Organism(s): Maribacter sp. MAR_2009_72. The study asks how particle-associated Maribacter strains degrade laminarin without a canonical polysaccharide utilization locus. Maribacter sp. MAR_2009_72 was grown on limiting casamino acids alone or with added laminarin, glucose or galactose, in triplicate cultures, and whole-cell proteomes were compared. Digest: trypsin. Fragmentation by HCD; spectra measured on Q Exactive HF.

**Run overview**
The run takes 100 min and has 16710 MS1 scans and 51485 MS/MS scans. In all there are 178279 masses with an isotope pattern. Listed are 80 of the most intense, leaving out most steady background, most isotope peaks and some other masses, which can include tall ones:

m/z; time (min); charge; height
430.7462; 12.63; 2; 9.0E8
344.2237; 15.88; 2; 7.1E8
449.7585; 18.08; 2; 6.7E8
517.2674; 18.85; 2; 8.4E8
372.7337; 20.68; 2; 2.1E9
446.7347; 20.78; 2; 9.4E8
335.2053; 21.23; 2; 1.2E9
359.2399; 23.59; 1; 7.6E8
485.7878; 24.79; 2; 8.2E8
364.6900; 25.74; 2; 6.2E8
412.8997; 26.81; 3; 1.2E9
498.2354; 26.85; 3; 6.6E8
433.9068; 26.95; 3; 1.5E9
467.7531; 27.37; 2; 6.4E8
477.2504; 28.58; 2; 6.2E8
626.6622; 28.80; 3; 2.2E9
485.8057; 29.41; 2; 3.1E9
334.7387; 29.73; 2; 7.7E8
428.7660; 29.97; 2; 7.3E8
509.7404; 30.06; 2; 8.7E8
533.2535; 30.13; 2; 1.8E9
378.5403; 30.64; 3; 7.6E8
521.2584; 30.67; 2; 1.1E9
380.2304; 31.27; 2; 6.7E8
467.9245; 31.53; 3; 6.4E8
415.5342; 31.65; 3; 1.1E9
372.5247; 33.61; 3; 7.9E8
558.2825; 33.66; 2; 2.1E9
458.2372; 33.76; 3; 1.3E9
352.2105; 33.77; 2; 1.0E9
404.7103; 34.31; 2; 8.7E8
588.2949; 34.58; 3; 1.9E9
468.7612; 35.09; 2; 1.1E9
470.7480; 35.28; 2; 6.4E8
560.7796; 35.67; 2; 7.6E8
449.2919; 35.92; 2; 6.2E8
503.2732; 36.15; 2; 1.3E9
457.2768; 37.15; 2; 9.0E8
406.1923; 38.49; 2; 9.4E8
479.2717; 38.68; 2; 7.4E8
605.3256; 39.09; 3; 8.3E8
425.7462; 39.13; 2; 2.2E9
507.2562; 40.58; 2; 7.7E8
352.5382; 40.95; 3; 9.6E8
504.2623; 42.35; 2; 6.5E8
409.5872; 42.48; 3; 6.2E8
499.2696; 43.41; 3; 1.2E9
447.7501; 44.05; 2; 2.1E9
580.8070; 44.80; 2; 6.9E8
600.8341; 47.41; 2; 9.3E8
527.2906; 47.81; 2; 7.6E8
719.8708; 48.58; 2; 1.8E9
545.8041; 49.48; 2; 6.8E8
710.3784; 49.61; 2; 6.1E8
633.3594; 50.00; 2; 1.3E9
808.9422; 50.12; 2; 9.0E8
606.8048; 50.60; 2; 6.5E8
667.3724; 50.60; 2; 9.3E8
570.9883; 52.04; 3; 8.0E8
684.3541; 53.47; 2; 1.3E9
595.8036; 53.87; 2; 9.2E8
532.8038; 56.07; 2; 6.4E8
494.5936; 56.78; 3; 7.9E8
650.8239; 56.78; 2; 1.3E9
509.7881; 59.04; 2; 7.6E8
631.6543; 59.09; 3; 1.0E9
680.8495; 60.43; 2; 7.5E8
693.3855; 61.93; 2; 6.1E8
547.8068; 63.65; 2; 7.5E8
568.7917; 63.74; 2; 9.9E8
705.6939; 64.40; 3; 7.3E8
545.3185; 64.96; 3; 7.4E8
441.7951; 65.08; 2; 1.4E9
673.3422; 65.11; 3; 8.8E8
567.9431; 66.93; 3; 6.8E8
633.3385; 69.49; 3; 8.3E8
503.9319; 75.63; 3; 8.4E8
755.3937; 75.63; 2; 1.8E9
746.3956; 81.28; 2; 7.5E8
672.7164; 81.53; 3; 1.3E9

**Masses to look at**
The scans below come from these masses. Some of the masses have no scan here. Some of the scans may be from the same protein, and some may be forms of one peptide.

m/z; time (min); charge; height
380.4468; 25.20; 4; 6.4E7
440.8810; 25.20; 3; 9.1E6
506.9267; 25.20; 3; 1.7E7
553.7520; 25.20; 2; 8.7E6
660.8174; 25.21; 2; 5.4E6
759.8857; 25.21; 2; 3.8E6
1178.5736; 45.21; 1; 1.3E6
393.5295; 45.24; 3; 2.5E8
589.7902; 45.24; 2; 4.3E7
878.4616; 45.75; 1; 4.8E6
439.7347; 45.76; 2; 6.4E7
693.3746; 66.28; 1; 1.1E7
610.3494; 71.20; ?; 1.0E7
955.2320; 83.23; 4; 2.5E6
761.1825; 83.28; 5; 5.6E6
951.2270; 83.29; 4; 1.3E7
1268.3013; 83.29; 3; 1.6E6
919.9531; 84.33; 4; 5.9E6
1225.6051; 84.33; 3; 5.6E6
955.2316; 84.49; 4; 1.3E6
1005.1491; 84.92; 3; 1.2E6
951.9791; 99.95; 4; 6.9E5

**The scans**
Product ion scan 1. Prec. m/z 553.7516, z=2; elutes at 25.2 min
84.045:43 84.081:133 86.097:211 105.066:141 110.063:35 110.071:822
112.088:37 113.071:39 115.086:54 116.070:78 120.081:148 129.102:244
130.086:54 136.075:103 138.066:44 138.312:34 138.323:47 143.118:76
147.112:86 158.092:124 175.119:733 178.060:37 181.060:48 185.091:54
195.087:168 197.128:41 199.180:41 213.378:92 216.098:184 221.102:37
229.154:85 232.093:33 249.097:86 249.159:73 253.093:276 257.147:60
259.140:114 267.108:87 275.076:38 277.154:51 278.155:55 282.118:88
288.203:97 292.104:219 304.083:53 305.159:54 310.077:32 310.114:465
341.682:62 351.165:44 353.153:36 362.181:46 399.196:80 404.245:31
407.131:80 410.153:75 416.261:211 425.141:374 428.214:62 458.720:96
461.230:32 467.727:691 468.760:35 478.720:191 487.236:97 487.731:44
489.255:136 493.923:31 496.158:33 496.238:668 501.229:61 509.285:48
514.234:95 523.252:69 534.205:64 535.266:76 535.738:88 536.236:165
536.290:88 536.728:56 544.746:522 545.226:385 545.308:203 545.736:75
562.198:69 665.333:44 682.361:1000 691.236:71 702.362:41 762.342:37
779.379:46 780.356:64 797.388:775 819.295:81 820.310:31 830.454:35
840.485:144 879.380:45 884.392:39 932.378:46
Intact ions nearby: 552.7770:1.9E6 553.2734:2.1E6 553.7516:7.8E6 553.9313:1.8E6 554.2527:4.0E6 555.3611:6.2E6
Ranking:
* DGHDHEQIR (confidence 99%)
Fragment matches:
ion	m/z
y1+	175.119
y2+	288.203
y3+	416.261
y4+	545.308
y5+	682.361
y5++	341.682
y6+	797.388
y6++	399.196
y7++	467.727
y8++	496.238
b3+	310.114
b4+	425.141
b5+	562.198
b6+	691.236
b7+	819.295
b7++	410.153
b8+	932.378
y1-NH3+	158.092
y5-NH3+	665.333
y6-H2O+	779.379
y6-NH3+	780.356
y7-H2O++	458.720
y8-H2O++	487.236
y8-NH3++	487.731
b3-H2O+	292.104
b4-H2O+	407.131
a3+	282.118
a5+	534.205
precursor-H2O++	544.746
int GH	195.087
int HE-H2O	249.097
int HD	253.093
int HE	267.108
immonium E-H2O	84.045
immonium L/I	86.097
immonium H	110.071
immonium R-NH3	112.088

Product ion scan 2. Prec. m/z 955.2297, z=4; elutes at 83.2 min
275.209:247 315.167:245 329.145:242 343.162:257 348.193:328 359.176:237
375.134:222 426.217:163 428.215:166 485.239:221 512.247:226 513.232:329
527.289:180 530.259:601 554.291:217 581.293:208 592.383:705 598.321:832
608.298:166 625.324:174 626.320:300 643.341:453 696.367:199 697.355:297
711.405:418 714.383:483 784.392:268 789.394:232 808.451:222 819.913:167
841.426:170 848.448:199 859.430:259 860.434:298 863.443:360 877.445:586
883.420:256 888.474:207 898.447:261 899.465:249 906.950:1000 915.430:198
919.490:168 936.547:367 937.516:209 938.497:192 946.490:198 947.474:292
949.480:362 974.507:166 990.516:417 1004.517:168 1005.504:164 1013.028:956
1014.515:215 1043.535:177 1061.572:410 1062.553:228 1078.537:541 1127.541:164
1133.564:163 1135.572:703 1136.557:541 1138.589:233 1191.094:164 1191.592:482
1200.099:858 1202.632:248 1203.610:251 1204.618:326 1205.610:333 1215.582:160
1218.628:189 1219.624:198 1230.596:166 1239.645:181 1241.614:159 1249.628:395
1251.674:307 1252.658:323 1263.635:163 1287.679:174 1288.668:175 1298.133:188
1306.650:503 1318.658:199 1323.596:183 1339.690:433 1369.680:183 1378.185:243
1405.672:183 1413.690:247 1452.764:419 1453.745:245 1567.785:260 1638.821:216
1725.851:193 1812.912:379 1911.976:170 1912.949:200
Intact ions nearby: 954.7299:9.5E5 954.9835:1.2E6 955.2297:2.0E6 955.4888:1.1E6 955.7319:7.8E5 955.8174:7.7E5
Ranking:
* AASSNVLAYLAENVENM[+15.9949]IVSSADLSNSDKTDGFLKK (confidence 80%)
* AASSNVLAYLAQNVENM[+15.9949]IVSSADLSNSDKTDGFLKK at M+1 (confidence 20%)
Another sequence also explains some of the peaks.
Fragment matches (top candidate):
ion	m/z
y2+	275.209
y5+	592.383
y7+	808.451
y8+	936.547
y10+	1138.589
y11+	1252.658
y12+	1339.690
y13+	1452.764
y14+	1567.785
y14++	784.392
y15+	1638.821
y15++	819.913
y16+	1725.851
y16++	863.443
y17+	1812.912
y17++	906.950
y18+	1911.976
y19++	1013.028
y35+++	1249.628
b6+	530.259
b7+	643.341
b8+	714.383
b9+	877.445
b10+	990.516
b11+	1061.572
y17-NH3++	898.447
y18-H2O++	947.474
y19-NH3++	1004.517
y26-H2O++	1405.672
b6-H2O+	512.247
b6-NH3+	513.232
b7-H2O+	625.324
b7-NH3+	626.320
b8-H2O+	696.367
b8-NH3+	697.355
b9-H2O+	859.430
b11-H2O+	1043.535
int LSN	315.167
int ENV	343.162
int LAY	348.193
int LAEN	428.215

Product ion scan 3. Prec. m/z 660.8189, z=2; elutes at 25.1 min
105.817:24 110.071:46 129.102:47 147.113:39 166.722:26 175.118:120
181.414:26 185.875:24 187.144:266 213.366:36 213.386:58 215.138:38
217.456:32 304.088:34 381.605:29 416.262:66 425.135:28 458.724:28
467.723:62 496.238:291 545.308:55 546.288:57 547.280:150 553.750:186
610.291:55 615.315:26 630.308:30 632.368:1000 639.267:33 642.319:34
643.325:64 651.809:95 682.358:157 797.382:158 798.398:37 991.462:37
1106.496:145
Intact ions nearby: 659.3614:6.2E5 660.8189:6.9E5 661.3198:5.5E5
Relative to scan 1, this peptide measures about 214.13 Da heavier. The two peak together, so the shorter may have broken off the longer in the ion source. Shared peaks include that scan's y1+, y3+, y4+, y5+, y6+, y7++ and y8++. Moved by the same mass: that scan's b4+ to 639.267 (b6+ here).
Ranking:
* TIDGHDHEQIR (confidence 99%)
Fragment matches:
ion	m/z
y1+	175.118
y3+	416.262
y4+	545.308
y5+	682.358
y6+	797.382
y7++	467.723
y8+	991.462
y8++	496.238
y9+	1106.496
y9++	553.750
y10++	610.291
b2+	215.138
b6+	639.267
y7-H2O++	458.724
a2+	187.144
precursor-H2O++	651.809
immonium H	110.071

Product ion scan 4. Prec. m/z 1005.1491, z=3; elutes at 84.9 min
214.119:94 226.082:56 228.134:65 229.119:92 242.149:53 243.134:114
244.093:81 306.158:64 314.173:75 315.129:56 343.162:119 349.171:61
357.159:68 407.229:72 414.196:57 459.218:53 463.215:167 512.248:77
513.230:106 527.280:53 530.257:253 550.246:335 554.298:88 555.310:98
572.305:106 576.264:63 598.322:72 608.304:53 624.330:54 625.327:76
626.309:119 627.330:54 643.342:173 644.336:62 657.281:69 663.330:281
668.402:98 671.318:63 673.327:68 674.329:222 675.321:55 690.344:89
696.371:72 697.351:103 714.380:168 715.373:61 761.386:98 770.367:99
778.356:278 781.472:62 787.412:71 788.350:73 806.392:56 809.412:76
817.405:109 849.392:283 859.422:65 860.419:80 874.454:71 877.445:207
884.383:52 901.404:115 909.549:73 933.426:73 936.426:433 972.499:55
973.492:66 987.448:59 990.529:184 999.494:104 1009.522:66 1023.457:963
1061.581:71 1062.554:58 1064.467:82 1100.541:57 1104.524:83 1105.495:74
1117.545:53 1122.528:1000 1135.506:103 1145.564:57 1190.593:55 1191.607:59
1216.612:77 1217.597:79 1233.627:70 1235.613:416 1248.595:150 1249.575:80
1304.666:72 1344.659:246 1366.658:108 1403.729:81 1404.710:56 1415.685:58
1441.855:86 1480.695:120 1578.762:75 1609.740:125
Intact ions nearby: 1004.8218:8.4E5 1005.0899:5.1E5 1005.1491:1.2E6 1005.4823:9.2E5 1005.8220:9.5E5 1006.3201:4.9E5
Ranking:
* AASSNVLAYLAEN[+0.9840]VENMIVSSADLSNSDK (confidence 45%)
* AASSNVLAYLAENVENMIVSSADLSNSDK at M+1 (confidence 40%)
Either deamidation, or the instrument picked a heavier isotope.
Fragment matches (top candidate):
ion	m/z
y3+	349.171
y4+	463.215
y5+	550.246
y6+	663.330
y7+	778.356
y8+	849.392
y9+	936.426
y10+	1023.457
y11+	1122.528
y12+	1235.613
y13+	1366.658
y14+	1480.695
y15+	1609.740
b6+	530.257
b7+	643.342
b8+	714.380
b9+	877.445
b10+	990.529
b12+	1190.593
b14+	1404.710
y11-H2O+	1104.524
y11-NH3+	1105.495
y12-H2O+	1217.597
y13-NH3++	675.321
b6-H2O+	512.248
b6-NH3+	513.230
b7-H2O+	625.327
b7-NH3+	626.309
b8-H2O+	696.371
b8-NH3+	697.351
b9-H2O+	859.422
b9-NH3+	860.419
b10-NH3+	973.492
int NV	214.119
int EN-H2O	226.082
int VE	229.119
int EN	244.093
int LAE	314.173
int VEN	343.162
b12+ M+1	1191.607

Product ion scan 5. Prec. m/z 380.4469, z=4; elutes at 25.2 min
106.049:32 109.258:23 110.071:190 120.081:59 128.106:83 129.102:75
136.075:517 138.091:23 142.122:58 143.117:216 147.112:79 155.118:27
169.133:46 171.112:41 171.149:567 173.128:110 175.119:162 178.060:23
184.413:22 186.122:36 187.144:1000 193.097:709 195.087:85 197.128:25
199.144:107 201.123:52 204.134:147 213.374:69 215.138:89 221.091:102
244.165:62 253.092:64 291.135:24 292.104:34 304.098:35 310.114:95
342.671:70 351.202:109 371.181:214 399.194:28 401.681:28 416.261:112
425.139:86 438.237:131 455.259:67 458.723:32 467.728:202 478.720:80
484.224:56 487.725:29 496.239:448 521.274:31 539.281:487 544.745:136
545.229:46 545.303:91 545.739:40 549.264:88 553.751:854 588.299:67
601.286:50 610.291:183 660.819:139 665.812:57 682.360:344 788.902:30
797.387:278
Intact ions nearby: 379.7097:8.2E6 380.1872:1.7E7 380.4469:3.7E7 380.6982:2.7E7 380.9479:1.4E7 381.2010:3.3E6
Against scan 3, this peptide measures about 198.14 Da heavier. The two peak together, so the shorter may have broken off the longer in the ion source. Shared peaks include that scan's y3+, y4+, y5+, y6+, y7++, y8++, y9++ and y10++.
Ranking:
* VVTIDGHDHEQIR (confidence 99%)
Fragment matches:
ion	m/z
y1+	175.119
y3+	416.261
y4+	545.303
y5+	682.360
y6+	797.387
y6++	399.194
y7++	467.728
y8++	496.239
y9++	553.751
y10++	610.291
y11++	660.819
b2+	199.144
y7-H2O++	458.723
y8-NH3++	487.725
y9-H2O++	544.745
y10-H2O++	601.286
a2+	171.149
int VT-CO	173.128
int TI-CO	187.144
int GH	195.087
int TI-H2O	197.128
int VT	201.123
int TI	215.138
int HD	253.092
int DGH	310.114
int DGHD	425.139
immonium H	110.071

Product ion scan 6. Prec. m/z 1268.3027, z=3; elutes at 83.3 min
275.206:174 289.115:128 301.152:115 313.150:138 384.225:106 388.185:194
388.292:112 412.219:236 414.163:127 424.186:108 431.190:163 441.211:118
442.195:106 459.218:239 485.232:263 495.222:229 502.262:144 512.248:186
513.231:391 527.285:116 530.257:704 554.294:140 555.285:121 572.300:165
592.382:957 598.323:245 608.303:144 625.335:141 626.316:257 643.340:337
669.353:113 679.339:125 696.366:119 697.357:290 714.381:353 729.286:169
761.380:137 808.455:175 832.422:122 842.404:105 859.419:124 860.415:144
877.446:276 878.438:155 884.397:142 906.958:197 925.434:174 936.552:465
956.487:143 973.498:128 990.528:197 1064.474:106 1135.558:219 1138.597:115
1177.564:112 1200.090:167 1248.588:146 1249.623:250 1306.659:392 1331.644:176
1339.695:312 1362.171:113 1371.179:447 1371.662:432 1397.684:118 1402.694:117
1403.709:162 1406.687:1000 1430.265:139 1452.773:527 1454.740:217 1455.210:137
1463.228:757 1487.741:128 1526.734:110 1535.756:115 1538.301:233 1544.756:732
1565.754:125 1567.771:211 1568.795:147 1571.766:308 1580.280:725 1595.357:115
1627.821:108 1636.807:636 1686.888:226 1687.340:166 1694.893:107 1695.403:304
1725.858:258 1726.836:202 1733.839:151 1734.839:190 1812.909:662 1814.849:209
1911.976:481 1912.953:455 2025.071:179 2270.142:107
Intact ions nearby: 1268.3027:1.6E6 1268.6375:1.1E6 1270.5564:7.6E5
Ranking:
* AASSNVLAYLAENVENMIVSSADLSNSDKTDGFLKK at M+1 (confidence 99%)
Fragment matches:
ion	m/z
y2+	275.206
y3+	388.292
y5+	592.382
y7+	808.455
y8+	936.552
y10+	1138.597
y12+	1339.695
y13+	1452.773
y14+	1567.771
y16+	1725.858
y17+	1812.909
y17++	906.958
y18+	1911.976
y18++	956.487
y19+	2025.071
y21+	2270.142
y21++	1135.558
y22++	1200.090
y23++	1249.623
y24++	1306.659
y25++	1371.179
y26++	1406.687
y27++	1463.228
y28++	1544.756
y29++	1580.280
y30++	1636.807
b5+	431.190
b6+	530.257
b7+	643.340
b8+	714.381
b9+	877.446
b10+	990.528
b14+	1403.709
y25-H2O++	1362.171
y26-H2O++	1397.684
y27-NH3++	1454.740
y28-H2O++	1535.756
y29-NH3++	1571.766
y30-H2O++	1627.821
y32-NH3++	1734.839
b5-NH3+	414.163
b6-H2O+	512.248
b6-NH3+	513.231
b7-H2O+	625.335
b7-NH3+	626.316
b8-H2O+	696.366
b8-NH3+	697.357
b9-H2O+	859.419
b9-NH3+	860.415
b10-NH3+	973.498
a6+	502.262
int SSN	289.115
int SNV	301.152
int SSNV	388.185

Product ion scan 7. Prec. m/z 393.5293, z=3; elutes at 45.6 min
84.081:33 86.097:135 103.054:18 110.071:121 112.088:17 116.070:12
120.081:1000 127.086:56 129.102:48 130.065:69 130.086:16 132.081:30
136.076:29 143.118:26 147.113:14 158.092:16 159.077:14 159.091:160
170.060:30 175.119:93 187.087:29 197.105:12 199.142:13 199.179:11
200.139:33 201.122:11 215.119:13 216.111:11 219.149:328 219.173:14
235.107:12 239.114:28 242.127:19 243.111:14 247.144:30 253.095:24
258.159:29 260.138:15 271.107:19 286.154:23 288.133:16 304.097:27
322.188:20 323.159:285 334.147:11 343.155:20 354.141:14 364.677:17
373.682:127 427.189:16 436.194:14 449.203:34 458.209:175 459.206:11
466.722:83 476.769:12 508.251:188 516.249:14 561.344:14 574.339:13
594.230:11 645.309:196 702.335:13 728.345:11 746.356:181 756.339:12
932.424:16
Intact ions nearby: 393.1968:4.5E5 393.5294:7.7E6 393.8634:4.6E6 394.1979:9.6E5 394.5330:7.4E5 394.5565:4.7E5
Ranking:
* FVWTHDAFR (confidence 99%)
Fragment matches:
ion	m/z
y1+	175.119
y2+	322.188
y4+	508.251
y5+	645.309
y5++	323.159
y6+	746.356
y6++	373.682
y7++	466.722
b2+	247.144
y1-NH3+	158.092
y6-H2O+	728.345
y6-H2O++	364.677
y7-NH3++	458.209
a2+	219.149
int TH	239.114
int HD	253.095
int VW-CO	258.159
int WT-CO	260.138
int VW	286.154
int WT	288.133
int THD	354.141
immonium H	110.071
immonium R-NH3	112.088
immonium F	120.081
immonium W	159.091

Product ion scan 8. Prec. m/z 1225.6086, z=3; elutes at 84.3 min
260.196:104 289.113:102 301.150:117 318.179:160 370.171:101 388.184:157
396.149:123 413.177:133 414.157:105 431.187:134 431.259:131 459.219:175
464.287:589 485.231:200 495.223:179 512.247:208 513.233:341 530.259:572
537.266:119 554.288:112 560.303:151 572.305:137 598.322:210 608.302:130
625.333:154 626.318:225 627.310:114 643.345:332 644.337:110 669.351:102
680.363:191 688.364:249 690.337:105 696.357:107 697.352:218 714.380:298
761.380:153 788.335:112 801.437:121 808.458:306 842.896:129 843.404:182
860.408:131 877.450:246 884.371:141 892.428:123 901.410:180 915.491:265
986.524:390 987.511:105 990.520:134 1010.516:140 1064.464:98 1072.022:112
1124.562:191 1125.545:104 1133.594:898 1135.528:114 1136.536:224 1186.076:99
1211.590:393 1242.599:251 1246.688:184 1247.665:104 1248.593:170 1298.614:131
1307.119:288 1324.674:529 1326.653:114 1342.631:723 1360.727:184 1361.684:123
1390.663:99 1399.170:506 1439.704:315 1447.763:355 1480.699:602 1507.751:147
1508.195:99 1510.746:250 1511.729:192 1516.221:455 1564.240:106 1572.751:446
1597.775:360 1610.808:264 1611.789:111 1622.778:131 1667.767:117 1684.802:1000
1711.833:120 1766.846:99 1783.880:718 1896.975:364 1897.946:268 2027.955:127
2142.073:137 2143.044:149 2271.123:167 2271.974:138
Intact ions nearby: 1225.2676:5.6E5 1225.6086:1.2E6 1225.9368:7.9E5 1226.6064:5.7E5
Ranking:
* AASSNVLAYLAENVENMIVSSADLSNSDKTDGFLK at M+1 (confidence 99%)
Fragment matches:
ion	m/z
y2+	260.196
y4+	464.287
y6+	680.363
y7+	808.458
y9+	1010.516
y10+	1124.562
y11+	1211.590
y12+	1324.674
y13+	1439.704
y14+	1510.746
y15+	1597.775
y16+	1684.802
y16++	842.896
y17+	1783.880
y17++	892.428
y18+	1896.975
y20+	2142.073
y21+	2271.123
y23++	1242.599
y24++	1307.119
y25++	1342.631
y26++	1399.170
y27++	1480.699
y28++	1516.221
y29++	1572.751
b5+	431.187
b6+	530.259
b7+	643.345
b8+	714.380
b9+	877.450
b10+	990.520
y16-NH3+	1667.767
y17-NH3+	1766.846
y24-NH3++	1298.614
y26-NH3++	1390.663
y29-NH3++	1564.240
b5-H2O+	413.177
b5-NH3+	414.157
b6-H2O+	512.247
b6-NH3+	513.233
b7-H2O+	625.333
b7-NH3+	626.318
b8-H2O+	696.357
b8-NH3+	697.352
b9-NH3+	860.408
int SSN	289.113
int SNV	301.150
int GFL	318.179
int SSNV	388.184
y16++ M+1	843.404

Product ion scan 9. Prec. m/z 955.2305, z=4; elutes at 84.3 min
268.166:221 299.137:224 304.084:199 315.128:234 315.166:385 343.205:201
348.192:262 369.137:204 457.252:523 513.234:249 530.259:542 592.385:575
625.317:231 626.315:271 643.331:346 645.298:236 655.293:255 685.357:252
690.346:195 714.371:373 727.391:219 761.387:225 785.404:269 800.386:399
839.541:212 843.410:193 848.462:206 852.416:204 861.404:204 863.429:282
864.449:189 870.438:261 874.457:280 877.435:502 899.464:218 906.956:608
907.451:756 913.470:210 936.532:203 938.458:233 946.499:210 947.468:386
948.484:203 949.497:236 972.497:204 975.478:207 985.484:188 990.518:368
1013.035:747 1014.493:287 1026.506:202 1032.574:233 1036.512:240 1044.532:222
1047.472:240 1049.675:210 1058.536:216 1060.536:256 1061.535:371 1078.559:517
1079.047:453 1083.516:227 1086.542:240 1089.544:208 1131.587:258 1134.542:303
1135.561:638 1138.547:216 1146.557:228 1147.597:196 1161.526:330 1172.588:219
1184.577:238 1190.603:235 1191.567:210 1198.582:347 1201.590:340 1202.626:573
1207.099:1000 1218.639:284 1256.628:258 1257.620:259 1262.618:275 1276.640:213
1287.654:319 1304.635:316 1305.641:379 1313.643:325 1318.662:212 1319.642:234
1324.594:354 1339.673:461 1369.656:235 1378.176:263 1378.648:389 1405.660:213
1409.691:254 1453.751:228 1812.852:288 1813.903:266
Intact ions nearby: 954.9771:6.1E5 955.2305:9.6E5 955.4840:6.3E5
Ranking:
* AASSNVLAYLAENVENM[+15.9949]IVSSADLSNSDKTDGFLKK (confidence 85%)
Fragment matches:
ion	m/z
y5+	592.385
y8+	936.532
y12+	1339.673
y16++	863.429
y17+	1812.852
y17++	906.956
y19++	1013.035
y20++	1086.542
y23++	1257.620
b6+	530.259
b7+	643.331
b8+	714.371
b9+	877.435
b10+	990.518
b12+	1190.603
b13+	1304.635
y18-H2O++	947.468
y21-H2O++	1134.542
y24-H2O++	1305.641
y26-H2O++	1405.660
b4-H2O+	299.137
b6-NH3+	513.234
b7-H2O+	625.317
b7-NH3+	626.315
b10-H2O+	972.497
b11-NH3+	1044.532
b12-H2O+	1172.588
a13+	1276.640
int AEN	315.128
int LSN	315.166
int LAY	348.192
y17++ M+1	907.451

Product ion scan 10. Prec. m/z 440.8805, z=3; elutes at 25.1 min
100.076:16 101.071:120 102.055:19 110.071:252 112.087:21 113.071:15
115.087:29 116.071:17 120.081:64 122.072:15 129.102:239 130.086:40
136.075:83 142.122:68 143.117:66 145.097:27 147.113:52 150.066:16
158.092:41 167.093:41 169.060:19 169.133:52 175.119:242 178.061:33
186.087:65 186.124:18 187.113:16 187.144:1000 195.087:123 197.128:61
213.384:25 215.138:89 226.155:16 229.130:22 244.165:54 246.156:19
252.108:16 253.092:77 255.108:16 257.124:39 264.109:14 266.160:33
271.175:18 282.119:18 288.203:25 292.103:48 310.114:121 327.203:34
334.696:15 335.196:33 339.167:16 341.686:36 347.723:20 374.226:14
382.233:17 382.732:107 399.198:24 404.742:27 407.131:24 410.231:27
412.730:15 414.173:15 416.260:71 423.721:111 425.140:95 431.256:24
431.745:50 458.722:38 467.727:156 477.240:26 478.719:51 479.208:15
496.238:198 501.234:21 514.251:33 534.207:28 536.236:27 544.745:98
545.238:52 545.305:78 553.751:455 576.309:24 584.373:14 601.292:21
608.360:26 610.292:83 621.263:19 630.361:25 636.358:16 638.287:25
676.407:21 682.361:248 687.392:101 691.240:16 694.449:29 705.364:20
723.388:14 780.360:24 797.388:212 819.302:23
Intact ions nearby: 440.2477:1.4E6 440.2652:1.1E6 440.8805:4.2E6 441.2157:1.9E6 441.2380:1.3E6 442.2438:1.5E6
The same neutral mass as scan 3, at another charge and at about the same time. Recurring here: scan 3's y3+, y4+, y5+, y6+, y7++, y8++, y9++ and y10++.
Ranking:
* TIDGHDHEQIR (confidence 99%)
Fragment matches:
ion	m/z
y1+	175.119
y2+	288.203
y3+	416.260
y4+	545.305
y5+	682.361
y5++	341.686
y6+	797.388
y6++	399.198
y7++	467.727
y8++	496.238
y9++	553.751
y10++	610.292
b2+	215.138
y1-NH3+	158.092
y2-NH3+	271.175
y6-NH3+	780.360
y7-H2O++	458.722
y9-H2O++	544.745
y9-NH3++	545.238
y10-H2O++	601.292
b2-H2O+	197.128
b6-H2O+	621.263
a2+	187.144
int GH-CO	167.093
int GH	195.087
int HD	253.092
int DGH	310.114
int DGHD	425.140
immonium Q	101.071
immonium E	102.055
immonium H	110.071
immonium R-NH3	112.087

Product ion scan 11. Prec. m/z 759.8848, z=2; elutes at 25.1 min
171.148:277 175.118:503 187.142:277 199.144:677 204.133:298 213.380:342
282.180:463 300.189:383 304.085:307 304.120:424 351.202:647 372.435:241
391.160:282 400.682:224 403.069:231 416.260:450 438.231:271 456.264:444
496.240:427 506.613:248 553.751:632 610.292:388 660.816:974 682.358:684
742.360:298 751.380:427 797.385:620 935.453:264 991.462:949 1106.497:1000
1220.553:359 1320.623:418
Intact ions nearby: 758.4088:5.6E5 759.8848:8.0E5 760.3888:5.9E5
The same neutral mass as scan 5, at another charge and at about the same time. Shared peaks include that scan's y1+, y3+, y5+, y6+, y8++, y9++, y10++ and y11++.
Ranking:
* VVTIDGHDHEQIR (confidence 99%)
Fragment matches:
ion	m/z
y1+	175.118
y3+	416.260
y5+	682.358
y6+	797.385
y8+	991.462
y8++	496.240
y9+	1106.497
y9++	553.751
y10++	610.292
y11+	1320.623
y11++	660.816
b2+	199.144
b3+	300.189
b3-H2O+	282.180
a2+	171.148
precursor-NH3++	751.380

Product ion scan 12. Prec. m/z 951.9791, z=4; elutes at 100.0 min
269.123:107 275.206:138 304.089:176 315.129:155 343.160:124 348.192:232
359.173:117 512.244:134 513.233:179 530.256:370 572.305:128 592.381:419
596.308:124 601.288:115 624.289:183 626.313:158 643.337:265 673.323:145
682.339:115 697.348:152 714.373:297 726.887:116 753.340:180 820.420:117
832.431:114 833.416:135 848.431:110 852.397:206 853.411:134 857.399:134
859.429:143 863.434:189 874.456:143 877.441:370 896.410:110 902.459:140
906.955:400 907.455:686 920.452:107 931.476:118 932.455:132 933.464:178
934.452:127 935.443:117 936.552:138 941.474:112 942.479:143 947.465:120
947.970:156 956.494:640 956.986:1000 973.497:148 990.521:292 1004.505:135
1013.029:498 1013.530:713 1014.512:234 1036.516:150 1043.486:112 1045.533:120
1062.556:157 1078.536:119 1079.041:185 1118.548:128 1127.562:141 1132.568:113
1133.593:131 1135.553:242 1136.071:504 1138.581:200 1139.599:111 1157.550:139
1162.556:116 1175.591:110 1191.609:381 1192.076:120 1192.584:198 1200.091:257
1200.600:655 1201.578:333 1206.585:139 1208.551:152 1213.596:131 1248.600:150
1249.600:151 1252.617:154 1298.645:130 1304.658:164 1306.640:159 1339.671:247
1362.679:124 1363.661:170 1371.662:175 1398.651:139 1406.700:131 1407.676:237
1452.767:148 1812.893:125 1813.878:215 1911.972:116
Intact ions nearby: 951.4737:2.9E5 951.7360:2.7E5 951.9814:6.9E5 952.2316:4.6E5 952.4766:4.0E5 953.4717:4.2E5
Ranking:
* AASSNVLAYLAENVENMIVSSADLSNSDKTDGFLKK at M+3 (confidence 90%)
Fragment matches:
ion	m/z
y2+	275.206
y5+	592.381
y8+	936.552
y12+	1339.671
y13+	1452.767
y13++	726.887
y16++	863.434
y17+	1812.893
y17++	906.955
y18+	1911.972
y18++	956.494
y19++	1013.029
y20++	1078.536
y21++	1135.553
y22++	1200.091
y23+++	833.416
y24++	1306.640
y26++	1406.700
y33+++	1191.609
y35++++	933.464
b6+	530.256
b7+	643.337
b8+	714.373
b9+	877.441
b10+	990.521
b13+	1304.658
y18-H2O++	947.465
y18-NH3++	947.970
y19-NH3++	1004.505
y25-NH3++	1362.679
b6-H2O+	512.244
b6-NH3+	513.233
b7-NH3+	626.313
b8-NH3+	697.348
b9-H2O+	859.429
b10-NH3+	973.497
int AEN	315.129
int ENV	343.160
int LAY	348.192
int NMI	359.173
y17++ M+1	907.455
y19++ M+1	1013.530
y20++ M+1	1079.041
y22++ M+1	1200.600

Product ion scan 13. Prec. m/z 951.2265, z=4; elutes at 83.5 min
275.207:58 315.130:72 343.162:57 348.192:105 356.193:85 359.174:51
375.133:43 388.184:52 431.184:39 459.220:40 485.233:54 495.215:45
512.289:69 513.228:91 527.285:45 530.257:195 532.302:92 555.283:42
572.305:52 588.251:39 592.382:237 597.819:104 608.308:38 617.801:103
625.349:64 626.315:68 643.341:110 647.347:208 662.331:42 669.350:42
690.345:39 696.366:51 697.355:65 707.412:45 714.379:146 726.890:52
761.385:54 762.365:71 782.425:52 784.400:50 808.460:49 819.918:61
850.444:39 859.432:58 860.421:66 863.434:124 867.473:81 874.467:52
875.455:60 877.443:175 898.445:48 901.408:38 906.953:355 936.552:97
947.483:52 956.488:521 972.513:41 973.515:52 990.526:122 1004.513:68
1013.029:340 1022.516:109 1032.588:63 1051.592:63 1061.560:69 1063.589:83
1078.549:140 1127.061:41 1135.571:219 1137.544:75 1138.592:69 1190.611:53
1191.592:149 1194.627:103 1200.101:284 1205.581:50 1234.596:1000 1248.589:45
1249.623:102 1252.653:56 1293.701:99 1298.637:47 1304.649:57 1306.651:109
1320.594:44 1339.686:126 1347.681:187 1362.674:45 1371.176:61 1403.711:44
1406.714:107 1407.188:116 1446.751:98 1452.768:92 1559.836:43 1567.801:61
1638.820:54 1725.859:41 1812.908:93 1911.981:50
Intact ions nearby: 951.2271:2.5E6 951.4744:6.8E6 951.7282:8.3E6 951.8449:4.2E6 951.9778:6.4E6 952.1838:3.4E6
Relative to scan 9, this peptide measures about 16.02 Da lighter. Recurring here: scan 9's b12+, b13+, y5+, y8+, y12+, y16++, y17++ and y19++. Moved by the same mass, divided by the ion's charge: scan 9's y20++ to 1078.549, y23++ to 1249.623.
Ranking:
* AASSNVLAYLAENVENMIVSSADLSNSDKTDGFLKK (confidence 99%)
Fragment matches:
ion	m/z
y2+	275.207
y5+	592.382
y6+	707.412
y7+	808.460
y8+	936.552
y9+	1051.592
y11+	1252.653
y12+	1339.686
y13+	1452.768
y13++	726.890
y14+	1567.801
y14++	784.400
y15+	1638.820
y15++	819.918
y16+	1725.859
y16++	863.434
y17+	1812.908
y17++	906.953
y18+	1911.981
y18++	956.488
y19++	1013.029
y20++	1078.549
y21++	1135.571
y22++	1200.101
y23++	1249.623
y24++	1306.651
y25++	1371.176
y33+++	1191.592
b5+	431.184
b6+	530.257
b7+	643.341
b8+	714.379
b9+	877.443
b10+	990.526
b11+	1061.560
b12+	1190.611
b13+	1304.649
b14+	1403.711
y17-NH3++	898.445
y18-H2O++	947.483
y19-NH3++	1004.513
y21-NH3++	1127.061
y25-NH3++	1362.674
b6-NH3+	513.228
b7-NH3+	626.315
b8-H2O+	696.366
b8-NH3+	697.355
b9-H2O+	859.432
b9-NH3+	860.421
b10-H2O+	972.513
int AEN	315.130
int ENV	343.162
int LAY	348.192
int NMI	359.174
int ENM	375.133
int SSNV	388.184

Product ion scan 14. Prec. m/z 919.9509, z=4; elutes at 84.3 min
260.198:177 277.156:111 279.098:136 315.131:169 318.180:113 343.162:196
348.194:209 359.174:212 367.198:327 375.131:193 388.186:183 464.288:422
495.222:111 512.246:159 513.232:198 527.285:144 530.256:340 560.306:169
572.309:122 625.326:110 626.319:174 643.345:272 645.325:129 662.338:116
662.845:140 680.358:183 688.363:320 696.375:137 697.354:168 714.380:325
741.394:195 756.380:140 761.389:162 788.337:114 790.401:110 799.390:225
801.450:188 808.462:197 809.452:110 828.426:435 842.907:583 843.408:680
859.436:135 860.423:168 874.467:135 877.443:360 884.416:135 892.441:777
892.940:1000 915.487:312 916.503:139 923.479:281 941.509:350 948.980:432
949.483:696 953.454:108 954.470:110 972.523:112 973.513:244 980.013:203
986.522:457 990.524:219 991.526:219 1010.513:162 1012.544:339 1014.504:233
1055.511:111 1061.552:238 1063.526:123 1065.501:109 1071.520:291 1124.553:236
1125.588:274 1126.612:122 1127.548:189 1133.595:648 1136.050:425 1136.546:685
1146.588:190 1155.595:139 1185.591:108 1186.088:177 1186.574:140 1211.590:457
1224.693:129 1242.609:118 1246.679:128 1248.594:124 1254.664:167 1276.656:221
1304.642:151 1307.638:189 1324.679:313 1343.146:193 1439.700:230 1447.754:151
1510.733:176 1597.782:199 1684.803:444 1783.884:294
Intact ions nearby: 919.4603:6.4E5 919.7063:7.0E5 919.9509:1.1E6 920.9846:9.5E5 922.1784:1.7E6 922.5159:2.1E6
Ranking:
* AASSNVLAYLAENVENMIVSSADLSNSDKTDGFLK at M+3 (confidence 70%)
* AASSNVLAYLAEN[+0.9840]VENMIVSSADLSNSDKTDGFLK at M+2 (confidence 20%)
* AASSNVLAYLAENVEN[+0.9840]MIVSSADLSNSDKTDGFLK at M+2 (confidence 5%)
Either deamidation, or the instrument picked a heavier isotope.
Fragment matches (top candidate):
ion	m/z
y2+	260.198
y4+	464.288
y6+	680.358
y7+	808.462
y8+	923.479
y9+	1010.513
y10+	1124.553
y11+	1211.590
y12+	1324.679
y12++	662.845
y13+	1439.700
y14+	1510.733
y15+	1597.782
y15++	799.390
y16+	1684.803
y16++	842.907
y17+	1783.884
y17++	892.441
y18++	948.980
y19++	1014.504
y20++	1071.520
y21++	1136.050
y22++	1185.591
y23++	1242.609
b6+	530.256
b7+	643.345
b8+	714.380
b9+	877.443
b10+	990.524
b11+	1061.552
b13+	1304.642
y6-H2O+	662.338
y12-NH3+	1307.638
y21-NH3++	1127.548
b6-H2O+	512.246
b6-NH3+	513.232
b7-H2O+	625.326
b7-NH3+	626.319
b8-H2O+	696.375
b8-NH3+	697.354
b9-H2O+	859.436
b9-NH3+	860.423
b10-H2O+	972.523
b10-NH3+	973.513
a13+	1276.656
int YL	277.156
int AEN	315.131
int GFL	318.180
int ENV	343.162
int LAY	348.194
int NMI	359.174
int ENM	375.131
int SSNV	388.186
y16++ M+1	843.408
y17++ M+1	892.940
y18++ M+1	949.483
b10+ M+1	991.526
y21++ M+1	1136.546
y22++ M+1	1186.088

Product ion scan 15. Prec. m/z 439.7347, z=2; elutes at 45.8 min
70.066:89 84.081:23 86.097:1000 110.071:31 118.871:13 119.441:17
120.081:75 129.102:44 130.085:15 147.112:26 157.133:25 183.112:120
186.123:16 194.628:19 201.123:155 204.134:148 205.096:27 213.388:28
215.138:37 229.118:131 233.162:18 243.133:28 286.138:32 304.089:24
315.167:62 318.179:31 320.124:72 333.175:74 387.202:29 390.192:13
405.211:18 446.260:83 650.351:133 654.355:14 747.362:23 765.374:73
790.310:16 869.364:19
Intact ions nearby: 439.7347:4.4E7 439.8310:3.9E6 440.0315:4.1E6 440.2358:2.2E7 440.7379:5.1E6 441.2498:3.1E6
Ranking:
* LDGFLEGK (confidence 99%)
Fragment matches:
ion	m/z
y1+	147.112
y2+	204.134
y3+	333.175
y4+	446.260
y6+	650.351
y7+	765.374
b2+	229.118
b3+	286.138
y1-H2O+	129.102
y1-NH3+	130.085
y2-H2O+	186.123
y3-H2O+	315.167
y7-H2O+	747.362
a2+	201.123
int GF	205.096
int LE-CO	215.138
int LE	243.133
int GFL	318.179
int DGF	320.124
immonium K-NH3	84.081
immonium L/I	86.097
immonium F	120.081

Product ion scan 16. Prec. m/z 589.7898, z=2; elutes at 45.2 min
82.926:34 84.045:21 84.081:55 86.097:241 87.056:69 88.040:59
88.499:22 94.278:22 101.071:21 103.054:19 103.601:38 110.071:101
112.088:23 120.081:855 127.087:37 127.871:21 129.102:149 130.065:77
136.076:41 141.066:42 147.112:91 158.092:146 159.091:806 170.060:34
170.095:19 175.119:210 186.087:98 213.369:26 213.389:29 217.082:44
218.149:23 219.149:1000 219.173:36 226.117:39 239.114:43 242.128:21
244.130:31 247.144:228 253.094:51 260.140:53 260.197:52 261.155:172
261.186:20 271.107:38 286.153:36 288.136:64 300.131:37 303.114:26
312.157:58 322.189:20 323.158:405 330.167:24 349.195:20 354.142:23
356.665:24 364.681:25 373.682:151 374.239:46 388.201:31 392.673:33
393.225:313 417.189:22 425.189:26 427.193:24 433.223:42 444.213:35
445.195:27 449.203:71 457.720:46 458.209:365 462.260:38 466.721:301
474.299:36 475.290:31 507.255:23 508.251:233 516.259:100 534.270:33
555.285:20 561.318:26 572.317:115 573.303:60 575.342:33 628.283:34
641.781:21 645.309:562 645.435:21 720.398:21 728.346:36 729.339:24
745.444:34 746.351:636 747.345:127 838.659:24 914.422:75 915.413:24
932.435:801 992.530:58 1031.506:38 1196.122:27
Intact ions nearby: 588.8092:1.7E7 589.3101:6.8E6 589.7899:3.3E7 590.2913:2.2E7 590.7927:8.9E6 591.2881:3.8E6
The same neutral mass as scan 7, at another charge and at about the same time. The peaks in common include that scan's y1+, y2+, y4+, y5+, y5++, y6+, y6++ and y7++.
Ranking:
* FVWTHDAFR (confidence 99%)
Fragment matches:
ion	m/z
y1+	175.119
y2+	322.189
y3+	393.225
y4+	508.251
y5+	645.309
y5++	323.158
y6+	746.351
y6++	373.682
y7+	932.435
y7++	466.721
y8+	1031.506
y8++	516.259
b2+	247.144
b3+	433.223
b4+	534.270
y1-NH3+	158.092
y5-NH3+	628.283
y6-H2O+	728.346
y6-H2O++	364.681
y7-H2O+	914.422
y7-NH3+	915.413
y7-H2O++	457.720
y7-NH3++	458.209
y8-H2O++	507.255
a2+	219.149
int TH	239.114
int HD	253.094
int WT-CO	260.140
int VW	286.153
int WT	288.136
int THD	354.142
int WTH	425.189
immonium D	88.040
immonium H	110.071
immonium R-NH3	112.088
immonium F	120.081
immonium W	159.091

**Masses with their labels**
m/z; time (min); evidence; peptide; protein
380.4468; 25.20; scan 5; VVTIDGHDHEQIR; transketolase (A0A1H4TXI5)
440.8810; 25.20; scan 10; TIDGHDHEQIR; transketolase (A0A1H4TXI5)
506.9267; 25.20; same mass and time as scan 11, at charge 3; VVTIDGHDHEQIR; transketolase (A0A1H4TXI5)
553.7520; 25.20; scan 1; DGHDHEQIR; transketolase (A0A1H4TXI5)
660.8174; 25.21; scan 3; TIDGHDHEQIR; transketolase (A0A1H4TXI5)
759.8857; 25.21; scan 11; VVTIDGHDHEQIR; transketolase (A0A1H4TXI5)
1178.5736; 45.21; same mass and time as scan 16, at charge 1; FVWTHDAFR; transketolase (A0A1H4TXI5)
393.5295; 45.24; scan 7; FVWTHDAFR; transketolase (A0A1H4TXI5)
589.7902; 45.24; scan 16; FVWTHDAFR; transketolase (A0A1H4TXI5)
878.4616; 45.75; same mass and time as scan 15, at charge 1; LDGFLEGK; transketolase (A0A1H4TXI5)
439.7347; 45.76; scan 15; LDGFLEGK; transketolase (A0A1H4TXI5)
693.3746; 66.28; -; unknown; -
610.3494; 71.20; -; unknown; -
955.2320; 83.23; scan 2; AASSNVLAYLAENVENM[+15.9949]IVSSADLSNSDKTDGFLKK (uncertain); transketolase (A0A1H4TXI5) (or a close relative), if the peptide is right
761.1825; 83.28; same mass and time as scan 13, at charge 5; AASSNVLAYLAENVENMIVSSADLSNSDKTDGFLKK; transketolase (A0A1H4TXI5) (or a close relative)
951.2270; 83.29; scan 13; AASSNVLAYLAENVENMIVSSADLSNSDKTDGFLKK; transketolase (A0A1H4TXI5) (or a close relative)
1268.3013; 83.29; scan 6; AASSNVLAYLAENVENMIVSSADLSNSDKTDGFLKK at M+1; transketolase (A0A1H4TXI5) (or a close relative)
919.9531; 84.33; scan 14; AASSNVLAYLAENVENMIVSSADLSNSDKTDGFLK at M+3 (uncertain); transketolase (A0A1H4TXI5) (or a close relative)
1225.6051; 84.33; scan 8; AASSNVLAYLAENVENMIVSSADLSNSDKTDGFLK at M+1; transketolase (A0A1H4TXI5) (or a close relative)
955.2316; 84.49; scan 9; AASSNVLAYLAENVENM[+15.9949]IVSSADLSNSDKTDGFLKK; transketolase (A0A1H4TXI5) (or a close relative)
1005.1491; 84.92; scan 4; AASSNVLAYLAEN[+0.9840]VENMIVSSADLSNSDK (uncertain); transketolase (A0A1H4TXI5) (or a close relative)
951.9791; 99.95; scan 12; AASSNVLAYLAENVENMIVSSADLSNSDKTDGFLKK at M+3; transketolase (A0A1H4TXI5) (or a close relative)

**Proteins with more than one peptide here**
- Scans 1, 3, 4, 5, 6, 7, 8, 9, 10, 11, 12, 13, 14, 15 and 16: 8 peptides of transketolase (SAMN05192540_3600, A0A1H4TXI5, Maribacter dokdonensis). These scans cover residues 209-221, 330-337, 356-391 and 457-465 of its 676 residues. 3 of the peptides could also come from a close relative. Scan 2 may belong here too.